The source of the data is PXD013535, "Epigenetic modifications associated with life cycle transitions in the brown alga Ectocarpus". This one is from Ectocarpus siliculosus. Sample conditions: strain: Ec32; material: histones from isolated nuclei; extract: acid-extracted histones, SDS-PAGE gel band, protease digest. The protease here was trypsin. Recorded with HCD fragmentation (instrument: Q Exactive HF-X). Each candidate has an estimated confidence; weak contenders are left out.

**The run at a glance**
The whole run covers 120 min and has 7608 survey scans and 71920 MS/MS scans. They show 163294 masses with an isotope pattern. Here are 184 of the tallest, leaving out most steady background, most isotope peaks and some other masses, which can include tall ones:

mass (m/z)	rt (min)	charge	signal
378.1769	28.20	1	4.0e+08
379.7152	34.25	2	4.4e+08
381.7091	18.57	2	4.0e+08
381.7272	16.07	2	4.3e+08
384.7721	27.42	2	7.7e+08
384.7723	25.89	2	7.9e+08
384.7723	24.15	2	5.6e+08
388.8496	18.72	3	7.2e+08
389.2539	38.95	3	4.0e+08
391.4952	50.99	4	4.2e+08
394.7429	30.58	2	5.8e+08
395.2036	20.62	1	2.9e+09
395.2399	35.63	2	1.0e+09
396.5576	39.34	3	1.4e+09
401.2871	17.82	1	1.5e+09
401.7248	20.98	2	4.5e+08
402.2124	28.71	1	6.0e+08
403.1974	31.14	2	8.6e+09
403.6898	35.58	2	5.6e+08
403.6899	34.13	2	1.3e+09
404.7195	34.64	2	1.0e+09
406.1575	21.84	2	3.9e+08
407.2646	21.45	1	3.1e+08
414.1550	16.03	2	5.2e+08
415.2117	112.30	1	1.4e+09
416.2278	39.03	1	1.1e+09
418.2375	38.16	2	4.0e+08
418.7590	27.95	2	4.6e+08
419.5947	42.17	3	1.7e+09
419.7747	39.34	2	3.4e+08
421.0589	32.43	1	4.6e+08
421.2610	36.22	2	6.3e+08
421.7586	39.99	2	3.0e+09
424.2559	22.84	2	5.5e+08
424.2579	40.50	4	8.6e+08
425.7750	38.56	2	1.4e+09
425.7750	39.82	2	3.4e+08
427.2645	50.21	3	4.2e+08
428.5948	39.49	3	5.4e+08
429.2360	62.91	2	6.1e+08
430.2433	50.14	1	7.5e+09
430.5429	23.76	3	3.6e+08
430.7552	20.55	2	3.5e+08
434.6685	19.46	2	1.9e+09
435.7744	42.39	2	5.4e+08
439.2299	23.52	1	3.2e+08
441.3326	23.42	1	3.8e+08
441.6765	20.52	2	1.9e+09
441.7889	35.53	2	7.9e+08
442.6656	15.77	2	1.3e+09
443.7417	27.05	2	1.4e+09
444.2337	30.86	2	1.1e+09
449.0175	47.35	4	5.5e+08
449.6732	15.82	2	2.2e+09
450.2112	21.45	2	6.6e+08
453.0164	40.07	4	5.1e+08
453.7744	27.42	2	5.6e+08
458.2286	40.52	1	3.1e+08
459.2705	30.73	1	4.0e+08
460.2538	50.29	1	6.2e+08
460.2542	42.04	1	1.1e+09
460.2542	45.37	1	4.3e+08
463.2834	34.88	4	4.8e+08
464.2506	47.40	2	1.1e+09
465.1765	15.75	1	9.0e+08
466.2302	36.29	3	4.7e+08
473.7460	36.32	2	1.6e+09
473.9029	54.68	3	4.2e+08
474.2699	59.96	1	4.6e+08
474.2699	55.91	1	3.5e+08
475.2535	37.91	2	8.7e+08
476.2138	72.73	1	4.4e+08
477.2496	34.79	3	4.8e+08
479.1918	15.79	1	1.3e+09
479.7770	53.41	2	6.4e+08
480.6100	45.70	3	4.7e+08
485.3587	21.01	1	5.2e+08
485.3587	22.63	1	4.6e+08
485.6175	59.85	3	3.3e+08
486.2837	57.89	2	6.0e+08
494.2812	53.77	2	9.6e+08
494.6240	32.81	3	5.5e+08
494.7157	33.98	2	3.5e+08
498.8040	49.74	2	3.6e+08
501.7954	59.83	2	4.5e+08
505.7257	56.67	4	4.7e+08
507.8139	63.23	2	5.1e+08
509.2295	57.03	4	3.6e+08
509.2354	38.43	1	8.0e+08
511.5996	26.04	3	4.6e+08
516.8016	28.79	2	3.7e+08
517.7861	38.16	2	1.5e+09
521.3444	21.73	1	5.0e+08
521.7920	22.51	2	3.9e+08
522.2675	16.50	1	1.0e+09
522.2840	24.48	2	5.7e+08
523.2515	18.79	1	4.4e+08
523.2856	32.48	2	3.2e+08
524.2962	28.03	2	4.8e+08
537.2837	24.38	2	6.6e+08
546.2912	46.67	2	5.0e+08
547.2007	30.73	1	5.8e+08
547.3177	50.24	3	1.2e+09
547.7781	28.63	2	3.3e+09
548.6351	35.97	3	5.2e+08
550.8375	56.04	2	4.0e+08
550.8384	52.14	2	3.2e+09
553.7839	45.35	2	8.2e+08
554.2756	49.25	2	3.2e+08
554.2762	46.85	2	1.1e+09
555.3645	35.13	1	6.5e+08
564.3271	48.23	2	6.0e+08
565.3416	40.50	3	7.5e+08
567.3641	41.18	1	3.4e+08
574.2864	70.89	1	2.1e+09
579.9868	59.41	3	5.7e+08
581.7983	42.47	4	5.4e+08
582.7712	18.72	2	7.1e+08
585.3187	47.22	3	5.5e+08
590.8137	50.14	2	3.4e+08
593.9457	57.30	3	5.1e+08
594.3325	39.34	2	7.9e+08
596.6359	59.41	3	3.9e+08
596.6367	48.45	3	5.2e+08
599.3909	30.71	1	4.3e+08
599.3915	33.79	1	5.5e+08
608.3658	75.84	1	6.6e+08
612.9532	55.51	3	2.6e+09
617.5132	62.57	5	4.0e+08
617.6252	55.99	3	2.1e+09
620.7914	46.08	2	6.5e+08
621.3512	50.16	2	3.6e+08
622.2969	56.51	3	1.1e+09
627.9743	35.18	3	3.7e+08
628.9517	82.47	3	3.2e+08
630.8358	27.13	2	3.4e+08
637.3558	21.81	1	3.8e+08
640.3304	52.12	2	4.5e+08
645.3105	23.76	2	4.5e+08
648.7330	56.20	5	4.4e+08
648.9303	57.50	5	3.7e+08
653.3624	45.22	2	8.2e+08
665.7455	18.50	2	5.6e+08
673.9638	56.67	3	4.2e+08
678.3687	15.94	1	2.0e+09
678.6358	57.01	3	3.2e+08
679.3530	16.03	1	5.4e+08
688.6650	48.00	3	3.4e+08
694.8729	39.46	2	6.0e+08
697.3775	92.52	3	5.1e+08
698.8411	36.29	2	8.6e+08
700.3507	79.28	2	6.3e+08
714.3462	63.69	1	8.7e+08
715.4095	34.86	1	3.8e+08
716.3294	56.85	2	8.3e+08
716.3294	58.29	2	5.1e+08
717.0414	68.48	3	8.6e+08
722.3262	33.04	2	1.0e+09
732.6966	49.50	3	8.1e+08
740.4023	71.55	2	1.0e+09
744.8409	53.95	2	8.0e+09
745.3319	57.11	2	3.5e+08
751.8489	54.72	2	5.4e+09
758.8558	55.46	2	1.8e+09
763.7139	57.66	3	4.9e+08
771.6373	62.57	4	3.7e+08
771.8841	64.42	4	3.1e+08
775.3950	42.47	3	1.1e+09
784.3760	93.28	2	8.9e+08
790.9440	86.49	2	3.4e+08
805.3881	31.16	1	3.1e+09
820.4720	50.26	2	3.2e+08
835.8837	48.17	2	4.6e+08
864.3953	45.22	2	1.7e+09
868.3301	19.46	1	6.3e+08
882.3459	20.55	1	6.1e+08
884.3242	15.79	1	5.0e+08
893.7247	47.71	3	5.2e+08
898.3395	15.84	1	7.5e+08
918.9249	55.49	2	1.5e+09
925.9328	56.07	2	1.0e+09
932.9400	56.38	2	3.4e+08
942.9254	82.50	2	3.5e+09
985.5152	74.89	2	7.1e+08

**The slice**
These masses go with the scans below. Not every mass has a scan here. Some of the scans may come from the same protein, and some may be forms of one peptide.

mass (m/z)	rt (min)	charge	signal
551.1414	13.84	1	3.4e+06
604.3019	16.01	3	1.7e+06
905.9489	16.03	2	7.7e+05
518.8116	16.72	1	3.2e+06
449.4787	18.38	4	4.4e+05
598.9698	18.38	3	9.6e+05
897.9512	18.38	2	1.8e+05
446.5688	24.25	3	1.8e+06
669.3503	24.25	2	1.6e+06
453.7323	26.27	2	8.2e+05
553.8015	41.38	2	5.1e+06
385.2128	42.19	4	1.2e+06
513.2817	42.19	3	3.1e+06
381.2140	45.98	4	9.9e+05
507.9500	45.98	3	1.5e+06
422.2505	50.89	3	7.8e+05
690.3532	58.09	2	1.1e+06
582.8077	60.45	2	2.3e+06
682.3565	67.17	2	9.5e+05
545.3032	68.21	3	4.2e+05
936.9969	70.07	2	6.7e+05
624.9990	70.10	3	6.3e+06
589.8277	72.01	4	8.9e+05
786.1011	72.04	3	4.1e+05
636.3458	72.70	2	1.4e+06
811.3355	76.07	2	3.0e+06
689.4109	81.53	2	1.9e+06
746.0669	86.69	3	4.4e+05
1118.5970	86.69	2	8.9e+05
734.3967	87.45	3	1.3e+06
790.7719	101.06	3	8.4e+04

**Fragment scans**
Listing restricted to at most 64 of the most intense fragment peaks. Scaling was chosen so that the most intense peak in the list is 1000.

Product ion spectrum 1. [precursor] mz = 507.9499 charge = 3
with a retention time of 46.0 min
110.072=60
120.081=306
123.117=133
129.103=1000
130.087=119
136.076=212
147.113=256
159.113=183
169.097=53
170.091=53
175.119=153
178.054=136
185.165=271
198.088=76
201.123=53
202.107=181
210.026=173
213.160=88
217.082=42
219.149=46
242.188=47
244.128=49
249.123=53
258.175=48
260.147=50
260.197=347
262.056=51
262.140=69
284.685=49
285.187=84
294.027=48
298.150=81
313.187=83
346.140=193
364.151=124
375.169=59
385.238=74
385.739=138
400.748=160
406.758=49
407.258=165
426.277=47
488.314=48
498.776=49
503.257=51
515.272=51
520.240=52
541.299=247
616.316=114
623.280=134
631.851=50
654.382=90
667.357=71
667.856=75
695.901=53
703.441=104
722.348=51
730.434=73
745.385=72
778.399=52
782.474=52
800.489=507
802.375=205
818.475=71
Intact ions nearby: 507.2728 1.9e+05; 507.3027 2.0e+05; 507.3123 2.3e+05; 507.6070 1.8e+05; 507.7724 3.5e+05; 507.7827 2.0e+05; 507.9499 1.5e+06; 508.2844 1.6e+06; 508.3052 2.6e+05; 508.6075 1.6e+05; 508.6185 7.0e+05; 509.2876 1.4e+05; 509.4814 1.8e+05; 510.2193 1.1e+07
Explained peaks: 147.113 [y1 +K], 260.197 [y2 +L], 488.314 [y4 +LD], 703.441 [y6 +SK], 800.489 [y7 +P], 400.748 [y7(2+)], 631.851 [y11(2+)], 695.901 [y12(2+) +K], 260.147 [b2 +MK], 375.169 [b3 +D], 623.280 [b5 +TF], 722.348 [b6 +V], 129.103 [y1-H2O], 130.087 [y1-NH3], 242.188 [y2-H2O], 782.474 [y7-H2O], 802.375 [b7-NH3], 313.187 [internal PSK], 346.140 [internal DTF-H2O], 364.151 [internal DTF], 541.299 [internal PSKLD], 654.382 [internal PSKLDL], 120.081 [immonium F]
Best candidate: MKDTFVPSKLDLK - 99%

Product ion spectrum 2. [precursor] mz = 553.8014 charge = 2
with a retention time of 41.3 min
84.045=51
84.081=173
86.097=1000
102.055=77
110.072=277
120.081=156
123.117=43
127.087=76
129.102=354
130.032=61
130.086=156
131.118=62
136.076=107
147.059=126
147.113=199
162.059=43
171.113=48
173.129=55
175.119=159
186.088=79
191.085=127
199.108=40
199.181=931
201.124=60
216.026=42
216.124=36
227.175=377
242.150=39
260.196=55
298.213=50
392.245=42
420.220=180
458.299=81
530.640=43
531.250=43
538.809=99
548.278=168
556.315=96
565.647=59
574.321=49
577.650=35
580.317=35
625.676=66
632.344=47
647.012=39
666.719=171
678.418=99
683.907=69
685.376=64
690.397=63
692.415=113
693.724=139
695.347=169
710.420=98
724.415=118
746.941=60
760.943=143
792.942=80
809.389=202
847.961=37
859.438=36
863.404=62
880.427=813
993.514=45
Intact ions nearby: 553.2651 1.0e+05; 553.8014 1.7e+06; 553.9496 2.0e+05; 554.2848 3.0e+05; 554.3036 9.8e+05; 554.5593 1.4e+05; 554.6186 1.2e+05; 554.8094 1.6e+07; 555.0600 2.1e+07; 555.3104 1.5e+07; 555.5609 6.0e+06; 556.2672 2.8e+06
Explained peaks: 175.119 [y1 +R], 420.220 [y4 +GTS], 548.278 [y5 +Q], 695.347 [y6 +F], 809.389 [y7 +N], 880.427 [y8 +A], 993.514 [y9 +I], 227.175 [b2 +LI], 298.213 [b3 +A], 531.250 [y5-NH3], 863.404 [y8-NH3], 199.181 [a2], 186.088 [internal AN], 84.045 [immonium Q-NH3], 86.097 [immonium L/I], 120.081 [immonium F]
Best candidate: LIANFQGTSR - 99%

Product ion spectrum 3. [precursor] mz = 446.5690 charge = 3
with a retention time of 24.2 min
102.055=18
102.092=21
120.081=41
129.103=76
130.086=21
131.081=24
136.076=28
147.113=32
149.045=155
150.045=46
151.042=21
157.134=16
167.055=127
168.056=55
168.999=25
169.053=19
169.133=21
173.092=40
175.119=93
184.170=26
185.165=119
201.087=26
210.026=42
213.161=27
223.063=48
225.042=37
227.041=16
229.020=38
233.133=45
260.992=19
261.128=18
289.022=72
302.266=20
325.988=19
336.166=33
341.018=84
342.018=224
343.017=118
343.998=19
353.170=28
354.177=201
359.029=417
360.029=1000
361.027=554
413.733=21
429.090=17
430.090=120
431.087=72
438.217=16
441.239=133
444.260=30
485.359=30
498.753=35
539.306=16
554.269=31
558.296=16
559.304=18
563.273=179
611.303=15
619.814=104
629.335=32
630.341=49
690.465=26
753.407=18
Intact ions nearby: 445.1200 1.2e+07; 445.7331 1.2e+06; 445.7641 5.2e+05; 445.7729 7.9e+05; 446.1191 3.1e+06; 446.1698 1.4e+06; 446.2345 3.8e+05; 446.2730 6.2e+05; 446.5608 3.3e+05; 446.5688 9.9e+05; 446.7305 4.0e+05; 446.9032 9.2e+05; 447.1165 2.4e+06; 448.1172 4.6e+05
Explained peaks: 175.119 [y1 +R], 539.306 [y4 +NLH], 441.239 [y7(2+) +ARD], 498.753 [y8(2+) +D], 563.273 [y9(2+) +E], 619.814 [y10(2+) +I], 213.161 [b2 +VI], 554.269 [y9-H2O(2+)], 611.303 [y10-NH3(2+)], 185.165 [a2], 102.055 [immonium E]
Best candidate: VIEDARDNLHR - 90%

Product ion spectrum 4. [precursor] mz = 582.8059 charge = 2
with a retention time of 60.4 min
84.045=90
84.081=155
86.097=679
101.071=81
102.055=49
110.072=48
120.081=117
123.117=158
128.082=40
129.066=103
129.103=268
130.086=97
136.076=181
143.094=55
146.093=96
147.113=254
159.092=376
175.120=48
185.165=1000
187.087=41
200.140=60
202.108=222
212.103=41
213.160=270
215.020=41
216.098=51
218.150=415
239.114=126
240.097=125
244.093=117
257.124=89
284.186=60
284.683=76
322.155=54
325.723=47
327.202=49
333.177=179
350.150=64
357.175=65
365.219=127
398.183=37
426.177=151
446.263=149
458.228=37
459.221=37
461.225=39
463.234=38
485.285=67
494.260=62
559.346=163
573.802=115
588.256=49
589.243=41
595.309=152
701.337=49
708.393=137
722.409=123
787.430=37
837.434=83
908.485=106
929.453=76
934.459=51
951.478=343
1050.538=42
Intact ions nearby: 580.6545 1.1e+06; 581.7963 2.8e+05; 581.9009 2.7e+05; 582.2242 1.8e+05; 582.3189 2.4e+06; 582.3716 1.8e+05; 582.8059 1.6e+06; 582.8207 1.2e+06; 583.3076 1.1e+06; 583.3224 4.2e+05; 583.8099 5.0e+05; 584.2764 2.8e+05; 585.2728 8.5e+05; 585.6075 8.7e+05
Explained peaks: 147.113 [y1 +K], 218.150 [y2 +A], 333.177 [y3 +D], 446.263 [y4 +I], 559.346 [y5 +I], 722.409 [y6 +Y], 908.485 [y7 +W], 257.124 [b2 +QQ], 129.103 [y1-H2O], 130.086 [y1-NH3], 200.140 [y2-H2O], 239.114 [b2-H2O], 240.097 [b2-NH3], 426.177 [b3-NH3], 588.256 [b4-H2O], 589.243 [b4-NH3], 701.337 [b5-H2O], 929.453 [b7-H2O], 101.071 [a1], 573.802 [precursor-H2O(2+)], 322.155 [internal WY-CO], 350.150 [internal WY], 463.234 [internal WYI], 84.045 [immonium Q-NH3], 84.081 [immonium K-NH3], 86.097 [immonium L/I], 136.076 [immonium Y], 159.092 [immonium W]
Best candidate: QQWYIIDAK - 99%

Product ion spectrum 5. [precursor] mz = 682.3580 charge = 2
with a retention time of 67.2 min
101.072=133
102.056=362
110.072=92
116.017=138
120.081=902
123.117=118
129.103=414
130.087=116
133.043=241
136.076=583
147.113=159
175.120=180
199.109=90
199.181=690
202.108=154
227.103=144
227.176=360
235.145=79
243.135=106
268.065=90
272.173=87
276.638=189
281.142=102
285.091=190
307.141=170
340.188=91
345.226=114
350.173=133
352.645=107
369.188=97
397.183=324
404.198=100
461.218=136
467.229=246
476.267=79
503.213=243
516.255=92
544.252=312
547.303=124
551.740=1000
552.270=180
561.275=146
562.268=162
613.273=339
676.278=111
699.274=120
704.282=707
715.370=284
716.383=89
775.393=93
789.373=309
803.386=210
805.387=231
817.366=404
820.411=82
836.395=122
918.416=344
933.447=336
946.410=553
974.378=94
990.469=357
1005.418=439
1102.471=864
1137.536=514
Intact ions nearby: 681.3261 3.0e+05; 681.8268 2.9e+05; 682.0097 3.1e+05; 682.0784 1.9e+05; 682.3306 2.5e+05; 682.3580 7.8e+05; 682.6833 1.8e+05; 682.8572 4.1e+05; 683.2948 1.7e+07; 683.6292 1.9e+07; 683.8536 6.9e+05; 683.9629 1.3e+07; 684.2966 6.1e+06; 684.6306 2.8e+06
Explained peaks: 175.120 [y1 +R], 345.226 [y3 +GL], 476.267 [y4 +M], 547.303 [y5 +A], 805.387 [y7 +EE], 933.447 [y8 +Q], 467.229 [y8(2+)], 990.469 [y9 +G], 1137.536 [y10 +F], 227.176 [b2 +LI], 199.181 [a2], 101.072 [immonium Q], 102.056 [immonium E], 120.081 [immonium F]
Best candidate: LIFGQEEAMGLR - 99%

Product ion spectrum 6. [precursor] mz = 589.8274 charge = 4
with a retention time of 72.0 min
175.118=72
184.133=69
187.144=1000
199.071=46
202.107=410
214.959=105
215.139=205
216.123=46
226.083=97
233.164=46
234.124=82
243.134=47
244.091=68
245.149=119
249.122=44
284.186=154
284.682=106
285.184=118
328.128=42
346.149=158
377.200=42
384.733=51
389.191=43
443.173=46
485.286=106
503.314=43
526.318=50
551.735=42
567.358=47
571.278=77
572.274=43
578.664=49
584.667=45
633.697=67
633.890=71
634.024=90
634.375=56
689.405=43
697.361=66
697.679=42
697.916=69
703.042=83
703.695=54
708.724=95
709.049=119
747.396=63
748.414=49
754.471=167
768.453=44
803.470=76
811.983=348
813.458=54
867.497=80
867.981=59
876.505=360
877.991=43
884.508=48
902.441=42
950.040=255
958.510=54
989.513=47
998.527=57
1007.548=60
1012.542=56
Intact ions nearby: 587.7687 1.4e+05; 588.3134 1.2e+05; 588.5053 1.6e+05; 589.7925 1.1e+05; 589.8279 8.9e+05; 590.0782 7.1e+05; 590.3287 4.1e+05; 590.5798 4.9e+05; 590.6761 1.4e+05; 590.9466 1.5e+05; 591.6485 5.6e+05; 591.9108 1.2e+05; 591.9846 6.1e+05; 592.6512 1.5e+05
Explained peaks: 884.508 [y7], 633.890 [y10(2+) +LRL], 697.916 [y11(2+) +Q], 754.471 [y12(2+) +L], 503.314 [y12(3+)], 811.983 [y13(2+) +D], 876.505 [y14(2+) +E], 584.667 [y14(3+)], 950.040 [y15(2+) +F], 633.697 [y15(3+)], 215.139 [b2 +TI], 867.497 [y7-NH3], 689.405 [y11-NH3(2+)], 803.470 [y13-NH3(2+)], 867.981 [y14-NH3(2+)], 998.527 [y16-NH3(2+)], 187.144 [a2], 226.083 [internal EN-H2O], 243.134 [internal IE], 244.091 [internal EN]
Best candidate: TIENFEDLQLRLPERIIEK - 90%

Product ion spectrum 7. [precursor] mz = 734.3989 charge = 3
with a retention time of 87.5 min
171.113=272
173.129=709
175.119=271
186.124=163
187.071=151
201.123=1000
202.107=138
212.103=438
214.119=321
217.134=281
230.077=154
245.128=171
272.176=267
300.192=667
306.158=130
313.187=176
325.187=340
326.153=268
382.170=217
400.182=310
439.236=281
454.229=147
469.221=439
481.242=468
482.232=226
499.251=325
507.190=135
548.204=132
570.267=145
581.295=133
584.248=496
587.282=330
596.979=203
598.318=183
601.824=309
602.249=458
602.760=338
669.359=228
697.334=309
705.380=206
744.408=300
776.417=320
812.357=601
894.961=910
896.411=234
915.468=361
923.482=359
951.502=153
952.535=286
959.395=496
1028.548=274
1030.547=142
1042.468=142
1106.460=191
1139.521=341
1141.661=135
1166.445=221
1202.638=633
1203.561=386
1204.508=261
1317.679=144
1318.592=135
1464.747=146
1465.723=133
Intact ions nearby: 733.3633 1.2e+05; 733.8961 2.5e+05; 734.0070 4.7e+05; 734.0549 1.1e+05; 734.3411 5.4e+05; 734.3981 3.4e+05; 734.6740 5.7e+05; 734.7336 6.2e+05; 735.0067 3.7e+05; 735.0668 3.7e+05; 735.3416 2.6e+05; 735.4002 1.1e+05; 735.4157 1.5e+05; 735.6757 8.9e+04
Explained peaks: 1202.638 [y11], 601.824 [y11(2+)], 1464.747 [y13 +FD], 894.961 [y16(2+) +PNI], 951.502 [y17(2+) +L], 201.123 [b2 +TV], 300.192 [b3 +V], 186.124 [y2-H2O], 173.129 [a2], 325.187 [internal LPN], 587.282 [internal PNIFD]
Best candidate: TVVLPNIFDPSELRSDITGK - 90%
Probable second peptide in the scan: EGVNVVAVNDPFM(+15.99)DIDYMR [z=3] - 175.119 [y1], 187.071 [b2], 306.158 [y2], 400.182 [b4], 469.221 [y3], 499.251 [b5], 584.248 [y4], 598.318 [b6], 669.359 [b7], 697.334 [y5], 812.357 [y6], 959.395 [y7], 1106.460 [y8]

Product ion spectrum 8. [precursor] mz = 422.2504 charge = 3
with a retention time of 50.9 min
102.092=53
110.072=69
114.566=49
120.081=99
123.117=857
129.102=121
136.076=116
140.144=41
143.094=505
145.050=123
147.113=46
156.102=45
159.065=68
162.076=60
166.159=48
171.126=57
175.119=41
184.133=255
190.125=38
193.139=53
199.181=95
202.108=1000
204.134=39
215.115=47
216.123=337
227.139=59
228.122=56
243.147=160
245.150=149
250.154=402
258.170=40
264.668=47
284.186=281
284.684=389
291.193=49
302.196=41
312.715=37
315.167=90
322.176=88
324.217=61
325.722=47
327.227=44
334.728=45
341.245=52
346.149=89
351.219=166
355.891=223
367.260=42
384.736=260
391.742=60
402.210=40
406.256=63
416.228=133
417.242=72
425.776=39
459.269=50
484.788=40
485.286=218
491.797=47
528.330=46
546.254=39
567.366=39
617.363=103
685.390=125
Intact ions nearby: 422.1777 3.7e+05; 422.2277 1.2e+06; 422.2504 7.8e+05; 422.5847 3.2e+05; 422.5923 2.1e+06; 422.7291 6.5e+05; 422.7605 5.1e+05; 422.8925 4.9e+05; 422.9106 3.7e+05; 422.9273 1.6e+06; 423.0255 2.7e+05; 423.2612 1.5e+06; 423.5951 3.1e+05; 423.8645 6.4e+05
Explained peaks: 175.119 [y1 +R], 258.170 [y4(2+) +LVQ], 406.256 [y7-NH3(2+)], 110.072 [immonium H]
Best candidate: LDHAVLTLVQR - 60%

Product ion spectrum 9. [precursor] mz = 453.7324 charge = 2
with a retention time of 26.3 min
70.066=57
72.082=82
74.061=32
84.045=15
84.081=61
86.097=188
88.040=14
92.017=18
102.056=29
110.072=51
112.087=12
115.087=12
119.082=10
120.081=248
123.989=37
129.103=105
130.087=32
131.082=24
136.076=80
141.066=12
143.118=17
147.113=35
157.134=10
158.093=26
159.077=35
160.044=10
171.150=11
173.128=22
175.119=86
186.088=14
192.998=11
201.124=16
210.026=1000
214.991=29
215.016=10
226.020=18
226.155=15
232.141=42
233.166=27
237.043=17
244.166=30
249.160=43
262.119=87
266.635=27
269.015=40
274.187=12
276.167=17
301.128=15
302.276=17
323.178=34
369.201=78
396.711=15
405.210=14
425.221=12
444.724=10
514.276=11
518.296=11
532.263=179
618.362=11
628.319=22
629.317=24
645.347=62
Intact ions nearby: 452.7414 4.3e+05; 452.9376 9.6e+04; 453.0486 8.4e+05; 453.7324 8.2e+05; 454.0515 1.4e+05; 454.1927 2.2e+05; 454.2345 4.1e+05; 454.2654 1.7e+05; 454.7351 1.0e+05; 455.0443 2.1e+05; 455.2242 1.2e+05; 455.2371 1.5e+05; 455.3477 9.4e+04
Explained peaks: none made
Best candidate: no peptide assigned

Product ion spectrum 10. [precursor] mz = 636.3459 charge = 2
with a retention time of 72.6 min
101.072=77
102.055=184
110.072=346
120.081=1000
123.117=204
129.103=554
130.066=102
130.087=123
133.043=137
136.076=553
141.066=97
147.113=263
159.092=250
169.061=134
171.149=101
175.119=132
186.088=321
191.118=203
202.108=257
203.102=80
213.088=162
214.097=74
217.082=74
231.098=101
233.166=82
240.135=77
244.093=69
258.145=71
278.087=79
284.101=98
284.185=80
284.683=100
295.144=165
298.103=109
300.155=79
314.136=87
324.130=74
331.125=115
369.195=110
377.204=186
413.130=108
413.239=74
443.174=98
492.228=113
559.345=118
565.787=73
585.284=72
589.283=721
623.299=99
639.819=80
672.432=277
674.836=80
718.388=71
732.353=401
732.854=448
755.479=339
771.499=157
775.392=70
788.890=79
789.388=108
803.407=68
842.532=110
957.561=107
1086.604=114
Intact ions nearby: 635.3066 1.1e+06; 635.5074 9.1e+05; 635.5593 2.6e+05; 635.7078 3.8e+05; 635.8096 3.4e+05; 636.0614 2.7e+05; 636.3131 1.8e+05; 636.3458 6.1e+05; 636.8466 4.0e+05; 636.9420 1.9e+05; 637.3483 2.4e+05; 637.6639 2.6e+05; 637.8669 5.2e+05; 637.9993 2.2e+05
Explained peaks: 147.113 [y1 +K], 559.345 [y5], 672.432 [y6 +I], 771.499 [y7 +V], 842.532 [y8 +A], 957.561 [y9 +D], 1086.604 [y10 +E], 186.088 [b2 +AN], 129.103 [y1-H2O], 130.087 [y1-NH3], 169.061 [b2-NH3], 298.103 [b3-NH3], 413.130 [b4-NH3], 102.055 [immonium E]
Best candidate: ANEDAVIADLIK - 99%

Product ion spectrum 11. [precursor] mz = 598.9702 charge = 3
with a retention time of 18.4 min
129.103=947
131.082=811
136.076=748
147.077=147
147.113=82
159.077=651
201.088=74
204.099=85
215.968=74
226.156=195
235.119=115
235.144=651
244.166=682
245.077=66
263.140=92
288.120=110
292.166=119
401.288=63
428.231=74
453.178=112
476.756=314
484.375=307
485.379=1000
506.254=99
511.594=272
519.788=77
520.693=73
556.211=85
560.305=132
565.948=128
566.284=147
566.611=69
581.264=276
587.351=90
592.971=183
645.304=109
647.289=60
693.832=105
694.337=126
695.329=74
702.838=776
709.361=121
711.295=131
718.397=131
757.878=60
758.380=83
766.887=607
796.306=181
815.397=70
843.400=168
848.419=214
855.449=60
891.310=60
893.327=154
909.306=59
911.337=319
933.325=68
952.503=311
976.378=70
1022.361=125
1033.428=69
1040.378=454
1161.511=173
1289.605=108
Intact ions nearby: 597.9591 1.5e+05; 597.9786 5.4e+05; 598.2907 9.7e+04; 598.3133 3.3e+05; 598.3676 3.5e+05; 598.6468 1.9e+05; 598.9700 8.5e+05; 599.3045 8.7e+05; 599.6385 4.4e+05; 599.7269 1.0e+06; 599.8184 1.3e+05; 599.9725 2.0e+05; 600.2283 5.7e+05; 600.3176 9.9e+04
Explained peaks: 147.113 [y1 +K], 244.166 [y2 +P], 587.351 [y5 +SQK], 718.397 [y6 +M], 855.449 [y7 +H], 428.231 [y7(2+)], 952.503 [y8 +P], 476.756 [y8(2+)], 702.838 [y12(2+)], 766.887 [y13(2+) +K], 511.594 [y13(3+)], 848.419 [y14(2+) +Y], 565.948 [y14(3+)], 263.140 [b2 +VY], 843.400 [b7], 129.103 [y1-H2O], 226.156 [y2-H2O], 693.832 [y12-H2O(2+)], 757.878 [y13-H2O(2+)], 758.380 [y13-NH3(2+)], 235.144 [a2], 592.971 [precursor-H2O(3+)], 136.076 [immonium Y], 566.284 [y14(3+) iso1], 694.337 [y12-H2O(2+) iso1]
Best candidate: VYKGEEHPHMSQKPK - 99%

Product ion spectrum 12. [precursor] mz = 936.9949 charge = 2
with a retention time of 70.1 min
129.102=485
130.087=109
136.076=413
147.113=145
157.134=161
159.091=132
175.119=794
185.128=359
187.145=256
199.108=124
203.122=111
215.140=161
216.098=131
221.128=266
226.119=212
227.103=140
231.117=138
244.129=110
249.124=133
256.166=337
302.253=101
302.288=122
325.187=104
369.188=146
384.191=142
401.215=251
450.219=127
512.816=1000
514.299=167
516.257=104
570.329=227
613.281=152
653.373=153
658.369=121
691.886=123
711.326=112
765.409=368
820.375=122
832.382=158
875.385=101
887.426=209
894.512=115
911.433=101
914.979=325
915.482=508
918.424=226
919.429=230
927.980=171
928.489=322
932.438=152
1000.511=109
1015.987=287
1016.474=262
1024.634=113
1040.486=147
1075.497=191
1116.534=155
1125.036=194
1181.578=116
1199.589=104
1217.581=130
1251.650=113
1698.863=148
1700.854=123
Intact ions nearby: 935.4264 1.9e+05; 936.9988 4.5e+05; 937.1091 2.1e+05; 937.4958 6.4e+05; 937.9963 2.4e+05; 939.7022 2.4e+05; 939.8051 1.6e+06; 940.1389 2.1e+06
Relative to scan 6, the neutral mass is about 483.31 Da lighter. Recurring here: scan 6's b2. Shifted by that mass, divided by the ion's charge: that scan's y12(2+) to 512.816 (y8(2+) here), y13(2+) to 570.329 (y9(2+) here).
Explained peaks: 175.119 [y1 +R], 401.215 [y3 +PE], 514.299 [y4 +L], 1024.634 [y8], 512.816 [y8(2+)], 570.329 [y9(2+) +D], 765.409 [y12(2+) +NFE], 215.140 [b2 +TI], 1698.863 [b14], 384.191 [y3-NH3], 653.373 [y5-NH3], 894.512 [y7-NH3], 187.145 [a2], 927.980 [precursor-H2O(2+)], 928.489 [precursor-NH3(2+)]
Best candidate: TIENFEDLQLRLPER - 99%

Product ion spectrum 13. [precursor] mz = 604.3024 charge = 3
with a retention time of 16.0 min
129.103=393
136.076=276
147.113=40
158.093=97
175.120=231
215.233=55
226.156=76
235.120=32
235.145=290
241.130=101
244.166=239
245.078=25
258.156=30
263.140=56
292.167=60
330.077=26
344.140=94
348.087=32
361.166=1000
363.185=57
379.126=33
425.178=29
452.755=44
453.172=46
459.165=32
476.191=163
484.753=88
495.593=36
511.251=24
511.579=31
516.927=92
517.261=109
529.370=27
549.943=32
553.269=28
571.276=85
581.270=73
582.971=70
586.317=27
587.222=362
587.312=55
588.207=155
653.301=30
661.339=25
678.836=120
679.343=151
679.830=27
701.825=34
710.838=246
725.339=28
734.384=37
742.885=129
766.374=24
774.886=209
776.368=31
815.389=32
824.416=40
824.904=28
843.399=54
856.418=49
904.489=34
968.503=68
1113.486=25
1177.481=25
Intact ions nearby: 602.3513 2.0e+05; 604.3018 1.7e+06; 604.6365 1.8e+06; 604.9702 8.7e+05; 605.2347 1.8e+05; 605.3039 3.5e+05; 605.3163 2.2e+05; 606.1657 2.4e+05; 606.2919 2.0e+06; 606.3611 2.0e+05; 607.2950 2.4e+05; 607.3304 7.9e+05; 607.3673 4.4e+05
Relative to scan 11, the neutral mass is about 16.00 Da heavier. Shared peaks include scan 11's b2, b7, y1 and y2. Shifted by that mass, divided by the ion's charge: scan 11's y6 to 734.384, y8 to 968.503, y8(2+) to 484.753, y12(2+) to 710.838, y13(2+) to 774.886.
Explained peaks: 147.113 [y1 +K], 244.166 [y2 +P], 734.384 [y6], 968.503 [y8 +PH], 484.753 [y8(2+)], 710.838 [y12(2+)], 774.886 [y13(2+) +K], 516.927 [y13(3+)], 856.418 [y14(2+) +Y], 263.140 [b2 +VY], 843.399 [b7], 129.103 [y1-H2O], 226.156 [y2-H2O], 452.755 [y8-CH4SO(2+)], 678.836 [y12-CH4SO(2+)], 742.885 [y13-CH4SO(2+)], 766.374 [y13-NH3(2+)], 824.416 [y14-CH4SO(2+)], 235.145 [a2], 582.971 [precursor-CH4SO(3+)], 453.172 [internal GEEH], 725.339 [internal PHM(+15.99)SQK], 136.076 [immonium Y], 517.261 [y13(3+) iso1], 679.343 [y12-CH4SO(2+) iso1]
Best candidate: VYKGEEHPHM(+15.99)SQKPK - 99%

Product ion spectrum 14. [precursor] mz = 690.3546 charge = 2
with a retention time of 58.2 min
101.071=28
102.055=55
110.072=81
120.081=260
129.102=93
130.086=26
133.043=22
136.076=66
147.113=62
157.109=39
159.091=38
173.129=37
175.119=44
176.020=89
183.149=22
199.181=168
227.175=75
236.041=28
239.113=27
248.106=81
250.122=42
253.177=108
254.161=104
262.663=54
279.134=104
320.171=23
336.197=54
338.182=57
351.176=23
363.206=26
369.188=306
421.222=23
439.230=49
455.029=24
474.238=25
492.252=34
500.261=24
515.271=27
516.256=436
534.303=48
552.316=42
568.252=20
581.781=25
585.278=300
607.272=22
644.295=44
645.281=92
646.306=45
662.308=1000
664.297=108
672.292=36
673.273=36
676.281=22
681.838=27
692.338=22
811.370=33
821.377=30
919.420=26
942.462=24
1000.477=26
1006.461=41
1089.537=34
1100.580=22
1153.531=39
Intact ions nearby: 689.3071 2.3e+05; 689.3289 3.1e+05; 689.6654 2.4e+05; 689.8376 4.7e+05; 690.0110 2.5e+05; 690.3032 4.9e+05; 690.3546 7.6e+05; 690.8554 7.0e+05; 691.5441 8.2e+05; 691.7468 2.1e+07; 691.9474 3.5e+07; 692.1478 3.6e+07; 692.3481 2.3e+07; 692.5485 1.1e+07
Against scan 5, the neutral mass is about 15.99 Da heavier. Recurring here: scan 5's b2 and y1. Moved by the same mass: scan 5's y7 to 821.377, y9 to 1006.461, y10 to 1153.531.
Explained peaks: 175.119 [y1 +R], 692.338 [y6], 821.377 [y7 +E], 1006.461 [y9 +GQ], 1153.531 [y10 +F], 227.175 [b2 +LI], 157.109 [y1-H2O], 942.462 [y9-CH4SO], 1089.537 [y10-CH4SO], 199.181 [a2], 681.838 [precursor-NH3(2+)], 101.071 [immonium Q], 102.055 [immonium E], 120.081 [immonium F]
Best candidate: LIFGQEEAM(+15.99)GLR - 99%

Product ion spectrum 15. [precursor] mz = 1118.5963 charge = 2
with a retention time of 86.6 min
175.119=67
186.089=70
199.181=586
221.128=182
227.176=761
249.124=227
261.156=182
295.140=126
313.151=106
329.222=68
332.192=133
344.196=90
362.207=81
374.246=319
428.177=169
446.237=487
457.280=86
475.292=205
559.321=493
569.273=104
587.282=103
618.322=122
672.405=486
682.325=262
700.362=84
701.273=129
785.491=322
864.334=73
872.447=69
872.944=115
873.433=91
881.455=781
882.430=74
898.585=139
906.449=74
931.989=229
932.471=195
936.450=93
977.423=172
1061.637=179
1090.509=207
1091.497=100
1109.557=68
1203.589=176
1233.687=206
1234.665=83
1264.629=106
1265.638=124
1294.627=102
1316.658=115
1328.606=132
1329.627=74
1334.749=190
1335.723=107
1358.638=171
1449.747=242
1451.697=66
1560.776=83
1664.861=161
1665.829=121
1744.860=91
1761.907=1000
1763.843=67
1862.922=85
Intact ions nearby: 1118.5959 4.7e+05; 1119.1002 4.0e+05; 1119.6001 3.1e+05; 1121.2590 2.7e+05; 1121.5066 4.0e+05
Explained peaks: 261.156 [y2 +NK], 332.192 [y3 +A], 446.237 [y4 +N], 559.321 [y5 +I], 672.405 [y6 +I], 785.491 [y7 +I], 898.585 [y8 +I], 1061.637 [y9 +Y], 1233.687 [y11 +GD], 1334.749 [y12 +T], 1449.747 [y13 +D], 1664.861 [y15 +SQ], 1761.907 [y16 +P], 881.455 [y16(2+)], 931.989 [y17(2+) +T], 227.176 [b2 +II], 374.246 [b3 +F], 475.292 [b4 +T], 1451.697 [b13], 1560.776 [y14-NH3], 1744.860 [y16-NH3], 872.447 [y16-H2O(2+)], 872.944 [y16-NH3(2+)], 457.280 [b4-H2O], 199.181 [a2], 186.089 [internal NA], 221.128 [internal FT-CO], 249.124 [internal FT], 295.140 [internal PSQ-H2O], 313.151 [internal PSQ], 344.196 [internal IFT-H2O], 362.207 [internal IFT], 428.177 [internal PSQD]
Best candidate: IIFTPSQDTGDYIIIINANK - 99%

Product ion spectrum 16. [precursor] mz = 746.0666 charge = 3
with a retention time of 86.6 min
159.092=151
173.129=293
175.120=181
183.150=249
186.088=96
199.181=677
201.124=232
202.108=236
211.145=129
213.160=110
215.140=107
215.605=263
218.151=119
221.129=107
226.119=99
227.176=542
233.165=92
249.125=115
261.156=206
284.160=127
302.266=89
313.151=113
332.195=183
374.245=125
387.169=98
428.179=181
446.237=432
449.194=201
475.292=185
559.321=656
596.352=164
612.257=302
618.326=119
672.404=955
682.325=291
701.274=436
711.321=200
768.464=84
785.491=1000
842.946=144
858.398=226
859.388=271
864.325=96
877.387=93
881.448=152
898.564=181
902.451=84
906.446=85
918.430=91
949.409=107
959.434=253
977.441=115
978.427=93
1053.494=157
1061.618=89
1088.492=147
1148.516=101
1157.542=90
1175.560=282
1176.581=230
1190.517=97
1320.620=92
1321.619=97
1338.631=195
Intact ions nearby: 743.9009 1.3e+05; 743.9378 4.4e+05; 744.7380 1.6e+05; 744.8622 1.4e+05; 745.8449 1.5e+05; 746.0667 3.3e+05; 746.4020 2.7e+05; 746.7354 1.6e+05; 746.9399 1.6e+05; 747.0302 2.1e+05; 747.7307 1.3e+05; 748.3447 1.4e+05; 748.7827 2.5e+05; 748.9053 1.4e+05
The same neutral mass as scan 15, in a different charge state and at about the same time. The peaks in common include scan 15's b4, y2, y3, y4, y5, y6, y7 and y16(2+).
Explained peaks: 261.156 [y2 +NK], 332.195 [y3 +A], 446.237 [y4 +N], 559.321 [y5 +I], 672.404 [y6 +I], 785.491 [y7 +I], 898.564 [y8 +I], 881.448 [y16(2+)], 227.176 [b2 +II], 374.245 [b3 +F], 475.292 [b4 +T], 1175.560 [b11], 1338.631 [b12 +Y], 768.464 [y7-NH3], 1157.542 [b11-H2O], 1320.620 [b12-H2O], 199.181 [a2], 186.088 [internal NA], 221.129 [internal FT-CO], 249.125 [internal FT], 313.151 [internal PSQ], 428.179 [internal PSQD], 1321.619 [b12-H2O iso1]
Best candidate: IIFTPSQDTGDYIIIINANK - 99%

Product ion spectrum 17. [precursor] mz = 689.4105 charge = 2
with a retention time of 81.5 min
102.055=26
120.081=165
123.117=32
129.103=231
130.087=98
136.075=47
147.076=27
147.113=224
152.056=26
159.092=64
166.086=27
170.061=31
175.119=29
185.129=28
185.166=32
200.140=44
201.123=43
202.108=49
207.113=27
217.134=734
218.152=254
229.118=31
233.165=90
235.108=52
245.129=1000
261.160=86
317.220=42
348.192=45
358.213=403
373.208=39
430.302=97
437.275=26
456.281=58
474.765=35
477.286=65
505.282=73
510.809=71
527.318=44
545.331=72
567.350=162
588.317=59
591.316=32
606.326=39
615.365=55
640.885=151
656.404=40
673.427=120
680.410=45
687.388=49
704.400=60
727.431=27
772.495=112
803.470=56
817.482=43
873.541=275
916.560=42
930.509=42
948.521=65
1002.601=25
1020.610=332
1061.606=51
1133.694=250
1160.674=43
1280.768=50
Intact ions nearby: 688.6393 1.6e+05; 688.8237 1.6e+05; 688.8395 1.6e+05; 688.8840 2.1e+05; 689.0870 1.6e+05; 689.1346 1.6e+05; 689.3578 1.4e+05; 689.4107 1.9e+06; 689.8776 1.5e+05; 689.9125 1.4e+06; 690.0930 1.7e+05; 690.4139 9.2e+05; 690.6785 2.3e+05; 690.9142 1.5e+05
Explained peaks: none made
Best candidate: not identified

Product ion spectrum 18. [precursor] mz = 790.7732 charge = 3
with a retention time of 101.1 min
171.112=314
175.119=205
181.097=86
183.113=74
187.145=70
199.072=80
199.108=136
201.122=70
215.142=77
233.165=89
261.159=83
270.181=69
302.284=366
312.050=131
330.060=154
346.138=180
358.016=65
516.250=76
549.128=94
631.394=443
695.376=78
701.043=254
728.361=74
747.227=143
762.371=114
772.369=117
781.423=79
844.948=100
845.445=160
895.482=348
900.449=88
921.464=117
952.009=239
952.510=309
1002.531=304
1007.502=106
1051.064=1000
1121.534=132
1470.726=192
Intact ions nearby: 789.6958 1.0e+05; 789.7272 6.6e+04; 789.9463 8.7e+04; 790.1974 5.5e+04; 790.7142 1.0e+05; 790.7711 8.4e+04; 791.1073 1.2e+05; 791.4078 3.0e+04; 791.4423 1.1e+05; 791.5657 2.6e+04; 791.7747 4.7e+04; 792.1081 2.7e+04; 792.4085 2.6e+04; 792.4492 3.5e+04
Explained peaks: 175.119 [y1 +R], 631.394 [y5], 844.948 [y14(2+)], 895.482 [y15(2+) +T], 952.009 [y16(2+) +L], 1002.531 [y17(2+) +T], 1051.064 [y18(2+) +P], 701.043 [y18(3+)], 171.112 [b2 +GL], 270.181 [b3 +V], 181.097 [internal PT-H2O], 199.108 [internal PT], 845.445 [y14(2+) iso1], 952.510 [y16(2+) iso1]
Best candidate: GLVPTLTELLQDTSRDPFVLR - 90%

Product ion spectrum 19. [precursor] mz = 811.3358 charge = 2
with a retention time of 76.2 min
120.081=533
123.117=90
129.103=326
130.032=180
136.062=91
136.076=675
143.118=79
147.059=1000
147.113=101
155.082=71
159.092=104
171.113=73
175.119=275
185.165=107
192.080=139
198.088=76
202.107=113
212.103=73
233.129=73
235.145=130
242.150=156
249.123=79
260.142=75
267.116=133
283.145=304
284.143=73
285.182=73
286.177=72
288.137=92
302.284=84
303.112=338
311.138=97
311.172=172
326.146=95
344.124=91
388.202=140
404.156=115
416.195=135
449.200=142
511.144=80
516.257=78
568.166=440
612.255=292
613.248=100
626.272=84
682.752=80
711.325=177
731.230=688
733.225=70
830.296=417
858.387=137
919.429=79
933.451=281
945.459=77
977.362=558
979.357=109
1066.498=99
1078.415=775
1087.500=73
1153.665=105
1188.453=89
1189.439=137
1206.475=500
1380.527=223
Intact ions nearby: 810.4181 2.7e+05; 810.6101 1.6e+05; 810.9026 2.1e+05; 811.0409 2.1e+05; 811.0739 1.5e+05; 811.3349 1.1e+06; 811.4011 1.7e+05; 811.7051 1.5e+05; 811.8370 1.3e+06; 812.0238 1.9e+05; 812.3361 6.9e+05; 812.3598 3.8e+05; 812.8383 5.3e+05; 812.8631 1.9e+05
Explained peaks: none made
Best candidate: no reliable match

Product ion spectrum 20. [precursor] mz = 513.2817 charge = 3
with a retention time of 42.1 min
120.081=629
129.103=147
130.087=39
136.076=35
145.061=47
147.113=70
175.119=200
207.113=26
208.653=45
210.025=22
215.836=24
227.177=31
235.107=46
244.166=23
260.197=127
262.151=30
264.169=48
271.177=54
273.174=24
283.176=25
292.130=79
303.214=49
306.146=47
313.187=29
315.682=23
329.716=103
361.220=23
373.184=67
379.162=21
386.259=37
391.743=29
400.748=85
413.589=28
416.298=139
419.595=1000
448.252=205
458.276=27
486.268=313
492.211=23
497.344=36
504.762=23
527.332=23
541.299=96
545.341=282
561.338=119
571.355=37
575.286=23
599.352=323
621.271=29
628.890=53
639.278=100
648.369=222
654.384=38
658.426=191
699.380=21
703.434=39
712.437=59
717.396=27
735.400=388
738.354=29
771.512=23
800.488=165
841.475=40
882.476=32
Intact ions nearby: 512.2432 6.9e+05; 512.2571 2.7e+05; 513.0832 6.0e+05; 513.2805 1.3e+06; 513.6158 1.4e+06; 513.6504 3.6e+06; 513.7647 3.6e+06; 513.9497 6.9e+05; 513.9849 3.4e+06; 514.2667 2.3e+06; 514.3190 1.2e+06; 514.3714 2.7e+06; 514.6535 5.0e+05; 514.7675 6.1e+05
Compared with scan 1, this peptide measures about 16.00 Da heavier. Shared peaks include scan 1's y1, y2, y6, y7 and y7(2+). Shifted by that mass: scan 1's b5 to 639.278, b6 to 738.354.
Explained peaks: 147.113 [y1 +K], 260.197 [y2 +L], 703.434 [y6], 800.488 [y7 +P], 400.748 [y7(2+)], 492.211 [b4], 639.278 [b5 +F], 738.354 [b6 +V], 129.103 [y1-H2O], 130.087 [y1-NH3], 391.743 [y7-H2O(2+)], 575.286 [b5-CH4SO], 621.271 [b5-H2O], 313.187 [internal PSK], 541.299 [internal PSKLD], 654.384 [internal PSKLDL], 120.081 [immonium F]
Best candidate: M(+15.99)KDTFVPSKLDLK - 99%
Probable second peptide in the scan: SGFSSISVSR [z=2] - 145.061 [b2], 175.119 [y1], 262.151 [y2], 292.130 [b3], 361.220 [y3], 379.162 [b4], 448.252 [y4], 561.338 [y5], 648.369 [y6], 735.400 [y7]

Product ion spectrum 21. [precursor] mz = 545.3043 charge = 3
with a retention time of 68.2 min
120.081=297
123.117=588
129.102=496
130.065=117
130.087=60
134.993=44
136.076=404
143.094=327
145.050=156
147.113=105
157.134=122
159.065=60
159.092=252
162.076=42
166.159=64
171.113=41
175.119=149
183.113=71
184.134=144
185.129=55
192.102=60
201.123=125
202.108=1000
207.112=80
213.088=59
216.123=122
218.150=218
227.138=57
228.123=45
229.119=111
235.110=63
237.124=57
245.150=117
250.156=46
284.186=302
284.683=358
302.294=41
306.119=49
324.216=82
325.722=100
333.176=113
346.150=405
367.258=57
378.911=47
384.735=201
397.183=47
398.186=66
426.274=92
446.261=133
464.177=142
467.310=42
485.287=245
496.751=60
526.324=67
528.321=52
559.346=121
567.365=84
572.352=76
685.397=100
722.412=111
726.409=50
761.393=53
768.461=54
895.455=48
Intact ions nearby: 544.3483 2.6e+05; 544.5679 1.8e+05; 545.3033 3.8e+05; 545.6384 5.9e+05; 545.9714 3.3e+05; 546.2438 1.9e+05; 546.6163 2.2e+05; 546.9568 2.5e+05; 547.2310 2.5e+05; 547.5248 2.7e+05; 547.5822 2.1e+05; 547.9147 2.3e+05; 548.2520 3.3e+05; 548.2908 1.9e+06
Relative to scan 4, the neutral mass is about 469.29 Da heavier. Recurring here: that scan's y1, y2, y3, y4, y5 and y6. Shifted by that mass: scan 4's b2 to 726.409 (b6 here).
Explained peaks: 147.113 [y1 +K], 218.150 [y2 +A], 333.176 [y3 +D], 446.261 [y4 +I], 559.346 [y5 +I], 722.412 [y6 +Y], 229.119 [b2 +LD], 726.409 [b6], 129.102 [y1-H2O], 130.087 [y1-NH3], 227.138 [b4-NH3(2+)], 201.123 [a2], 136.076 [immonium Y], 159.092 [immonium W]
Best candidate: LDLKQQWYIIDAK - 99%

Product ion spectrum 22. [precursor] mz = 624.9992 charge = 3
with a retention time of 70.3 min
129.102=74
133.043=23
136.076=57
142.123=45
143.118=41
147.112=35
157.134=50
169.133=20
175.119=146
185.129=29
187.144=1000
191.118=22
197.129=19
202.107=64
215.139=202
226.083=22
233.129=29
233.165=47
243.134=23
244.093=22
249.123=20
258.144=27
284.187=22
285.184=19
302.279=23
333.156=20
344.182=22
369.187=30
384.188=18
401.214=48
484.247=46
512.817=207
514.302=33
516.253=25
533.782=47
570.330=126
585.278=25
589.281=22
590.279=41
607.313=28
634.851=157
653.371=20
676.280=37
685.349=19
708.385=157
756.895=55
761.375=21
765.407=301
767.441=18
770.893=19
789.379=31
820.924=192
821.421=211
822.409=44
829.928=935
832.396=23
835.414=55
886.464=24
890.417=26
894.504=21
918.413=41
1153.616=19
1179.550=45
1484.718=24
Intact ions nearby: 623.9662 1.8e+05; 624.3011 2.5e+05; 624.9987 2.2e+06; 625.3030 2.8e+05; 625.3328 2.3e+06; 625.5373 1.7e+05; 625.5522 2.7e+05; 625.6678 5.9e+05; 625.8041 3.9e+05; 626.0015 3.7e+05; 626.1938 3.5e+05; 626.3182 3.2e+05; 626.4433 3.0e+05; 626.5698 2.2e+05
The same neutral mass as scan 12, in a different charge state and at about the same time. Shared peaks include that scan's b2, y1, y3, y4, y8(2+), y9(2+) and y12(2+).
Explained peaks: 175.119 [y1 +R], 401.214 [y3 +PE], 514.302 [y4 +L], 512.817 [y8(2+)], 570.330 [y9(2+) +D], 634.851 [y10(2+) +E], 708.385 [y11(2+) +F], 765.407 [y12(2+) +N], 829.928 [y13(2+) +E], 886.464 [y14(2+) +I], 215.139 [b2 +TI], 344.182 [b3 +E], 384.188 [y3-NH3], 653.371 [y5-NH3], 756.895 [y12-NH3(2+)], 820.924 [y13-H2O(2+)], 821.421 [y13-NH3(2+)], 197.129 [b2-H2O], 187.144 [a2], 226.083 [internal EN-H2O], 243.134 [internal IE], 244.093 [internal EN]
Best candidate: TIENFEDLQLRLPER - 99%

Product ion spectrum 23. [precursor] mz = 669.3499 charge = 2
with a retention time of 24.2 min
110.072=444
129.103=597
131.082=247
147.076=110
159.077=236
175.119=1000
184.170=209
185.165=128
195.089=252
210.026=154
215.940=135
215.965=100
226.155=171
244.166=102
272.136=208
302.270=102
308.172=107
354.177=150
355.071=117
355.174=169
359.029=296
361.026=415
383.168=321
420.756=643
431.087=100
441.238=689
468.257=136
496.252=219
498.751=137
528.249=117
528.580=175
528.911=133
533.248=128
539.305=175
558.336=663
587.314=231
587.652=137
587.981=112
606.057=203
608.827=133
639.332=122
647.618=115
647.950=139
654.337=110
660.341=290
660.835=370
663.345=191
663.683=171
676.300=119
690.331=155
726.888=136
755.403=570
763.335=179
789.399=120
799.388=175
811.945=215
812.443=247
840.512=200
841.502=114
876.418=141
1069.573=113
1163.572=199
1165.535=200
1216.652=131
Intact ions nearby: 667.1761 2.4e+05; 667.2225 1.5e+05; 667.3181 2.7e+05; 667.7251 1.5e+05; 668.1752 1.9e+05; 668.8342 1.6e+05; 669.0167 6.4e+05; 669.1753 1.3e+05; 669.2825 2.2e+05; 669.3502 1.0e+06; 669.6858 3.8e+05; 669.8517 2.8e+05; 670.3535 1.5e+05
The same neutral mass as scan 3, in a different charge state and at about the same time. Recurring here: that scan's y1, y4, y7(2+) and y8(2+).
Explained peaks: 175.119 [y1 +R], 539.305 [y4 +NLH], 654.337 [y5 +D], 441.238 [y7(2+) +AR], 498.751 [y8(2+) +D], 799.388 [b7], 1163.572 [b10 +NLH], 185.165 [a2], 660.341 [precursor-H2O(2+)], 660.835 [precursor-NH3(2+)], 110.072 [immonium H]
Best candidate: VIEDARDNLHR - 95%

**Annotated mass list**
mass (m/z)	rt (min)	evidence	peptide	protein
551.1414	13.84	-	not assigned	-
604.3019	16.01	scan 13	VYKGEEHPHM(+15.99)SQKPK	rpl13
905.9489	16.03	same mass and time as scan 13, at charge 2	VYKGEEHPHM(+15.99)SQKPK	rpl13
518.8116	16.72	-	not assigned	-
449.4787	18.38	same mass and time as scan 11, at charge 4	VYKGEEHPHMSQKPK	rpl13
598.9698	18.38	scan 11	VYKGEEHPHMSQKPK	rpl13
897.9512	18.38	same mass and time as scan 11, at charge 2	VYKGEEHPHMSQKPK	rpl13
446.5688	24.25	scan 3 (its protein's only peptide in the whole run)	VIEDARDNLHR	ENTH domain-containing protein (D7G799) (rests on one peptide)
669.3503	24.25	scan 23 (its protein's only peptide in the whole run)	VIEDARDNLHR	ENTH domain-containing protein (D7G799) (rests on one peptide)
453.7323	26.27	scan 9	not assigned	-
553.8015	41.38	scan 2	LIANFQGTSR	ACC
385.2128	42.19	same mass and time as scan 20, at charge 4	M(+15.99)KDTFVPSKLDLK	rpl13
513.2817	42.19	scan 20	M(+15.99)KDTFVPSKLDLK	rpl13
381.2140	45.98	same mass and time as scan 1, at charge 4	MKDTFVPSKLDLK	rpl13
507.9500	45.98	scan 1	MKDTFVPSKLDLK	rpl13
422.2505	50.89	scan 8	LDHAVLTLVQR (uncertain)	ACC, if the peptide is right
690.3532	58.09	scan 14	LIFGQEEAM(+15.99)GLR	ACC
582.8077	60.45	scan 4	QQWYIIDAK	rpl13
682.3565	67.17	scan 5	LIFGQEEAMGLR	ACC
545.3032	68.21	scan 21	LDLKQQWYIIDAK	rpl13
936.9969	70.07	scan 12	TIENFEDLQLRLPER	rpl13
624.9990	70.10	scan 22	TIENFEDLQLRLPER	rpl13
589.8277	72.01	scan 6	TIENFEDLQLRLPERIIEK	rpl13
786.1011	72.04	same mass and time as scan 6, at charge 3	TIENFEDLQLRLPERIIEK	rpl13
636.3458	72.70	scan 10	ANEDAVIADLIK	ACC
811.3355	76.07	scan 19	not assigned	-
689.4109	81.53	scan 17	not assigned	-
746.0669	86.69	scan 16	IIFTPSQDTGDYIIIINANK	rpl13
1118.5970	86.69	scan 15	IIFTPSQDTGDYIIIINANK	rpl13
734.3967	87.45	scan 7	TVVLPNIFDPSELRSDITGK	ACC
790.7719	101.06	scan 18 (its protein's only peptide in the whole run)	GLVPTLTELLQDTSRDPFVLR	Uncharacterized protein (D7FNG5) (rests on one peptide)

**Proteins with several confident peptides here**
- Scans 1, 4, 6, 11, 12, 13, 15, 16, 20, 21 and 22: 7 peptides of Large ribosomal subunit protein uL13c (rpl13, D1J730). These scans cover residues 1-22, 43-62, 86-104 and 125-139 of its 143 residues.
- Scans 2, 5, 7, 10 and 14: 4 peptides of biotin carboxylase (ACC, D7G4Z4). These scans cover residues 553-574, 581-600 and 745-756 of its 798 residues. Scan 8 may belong here too.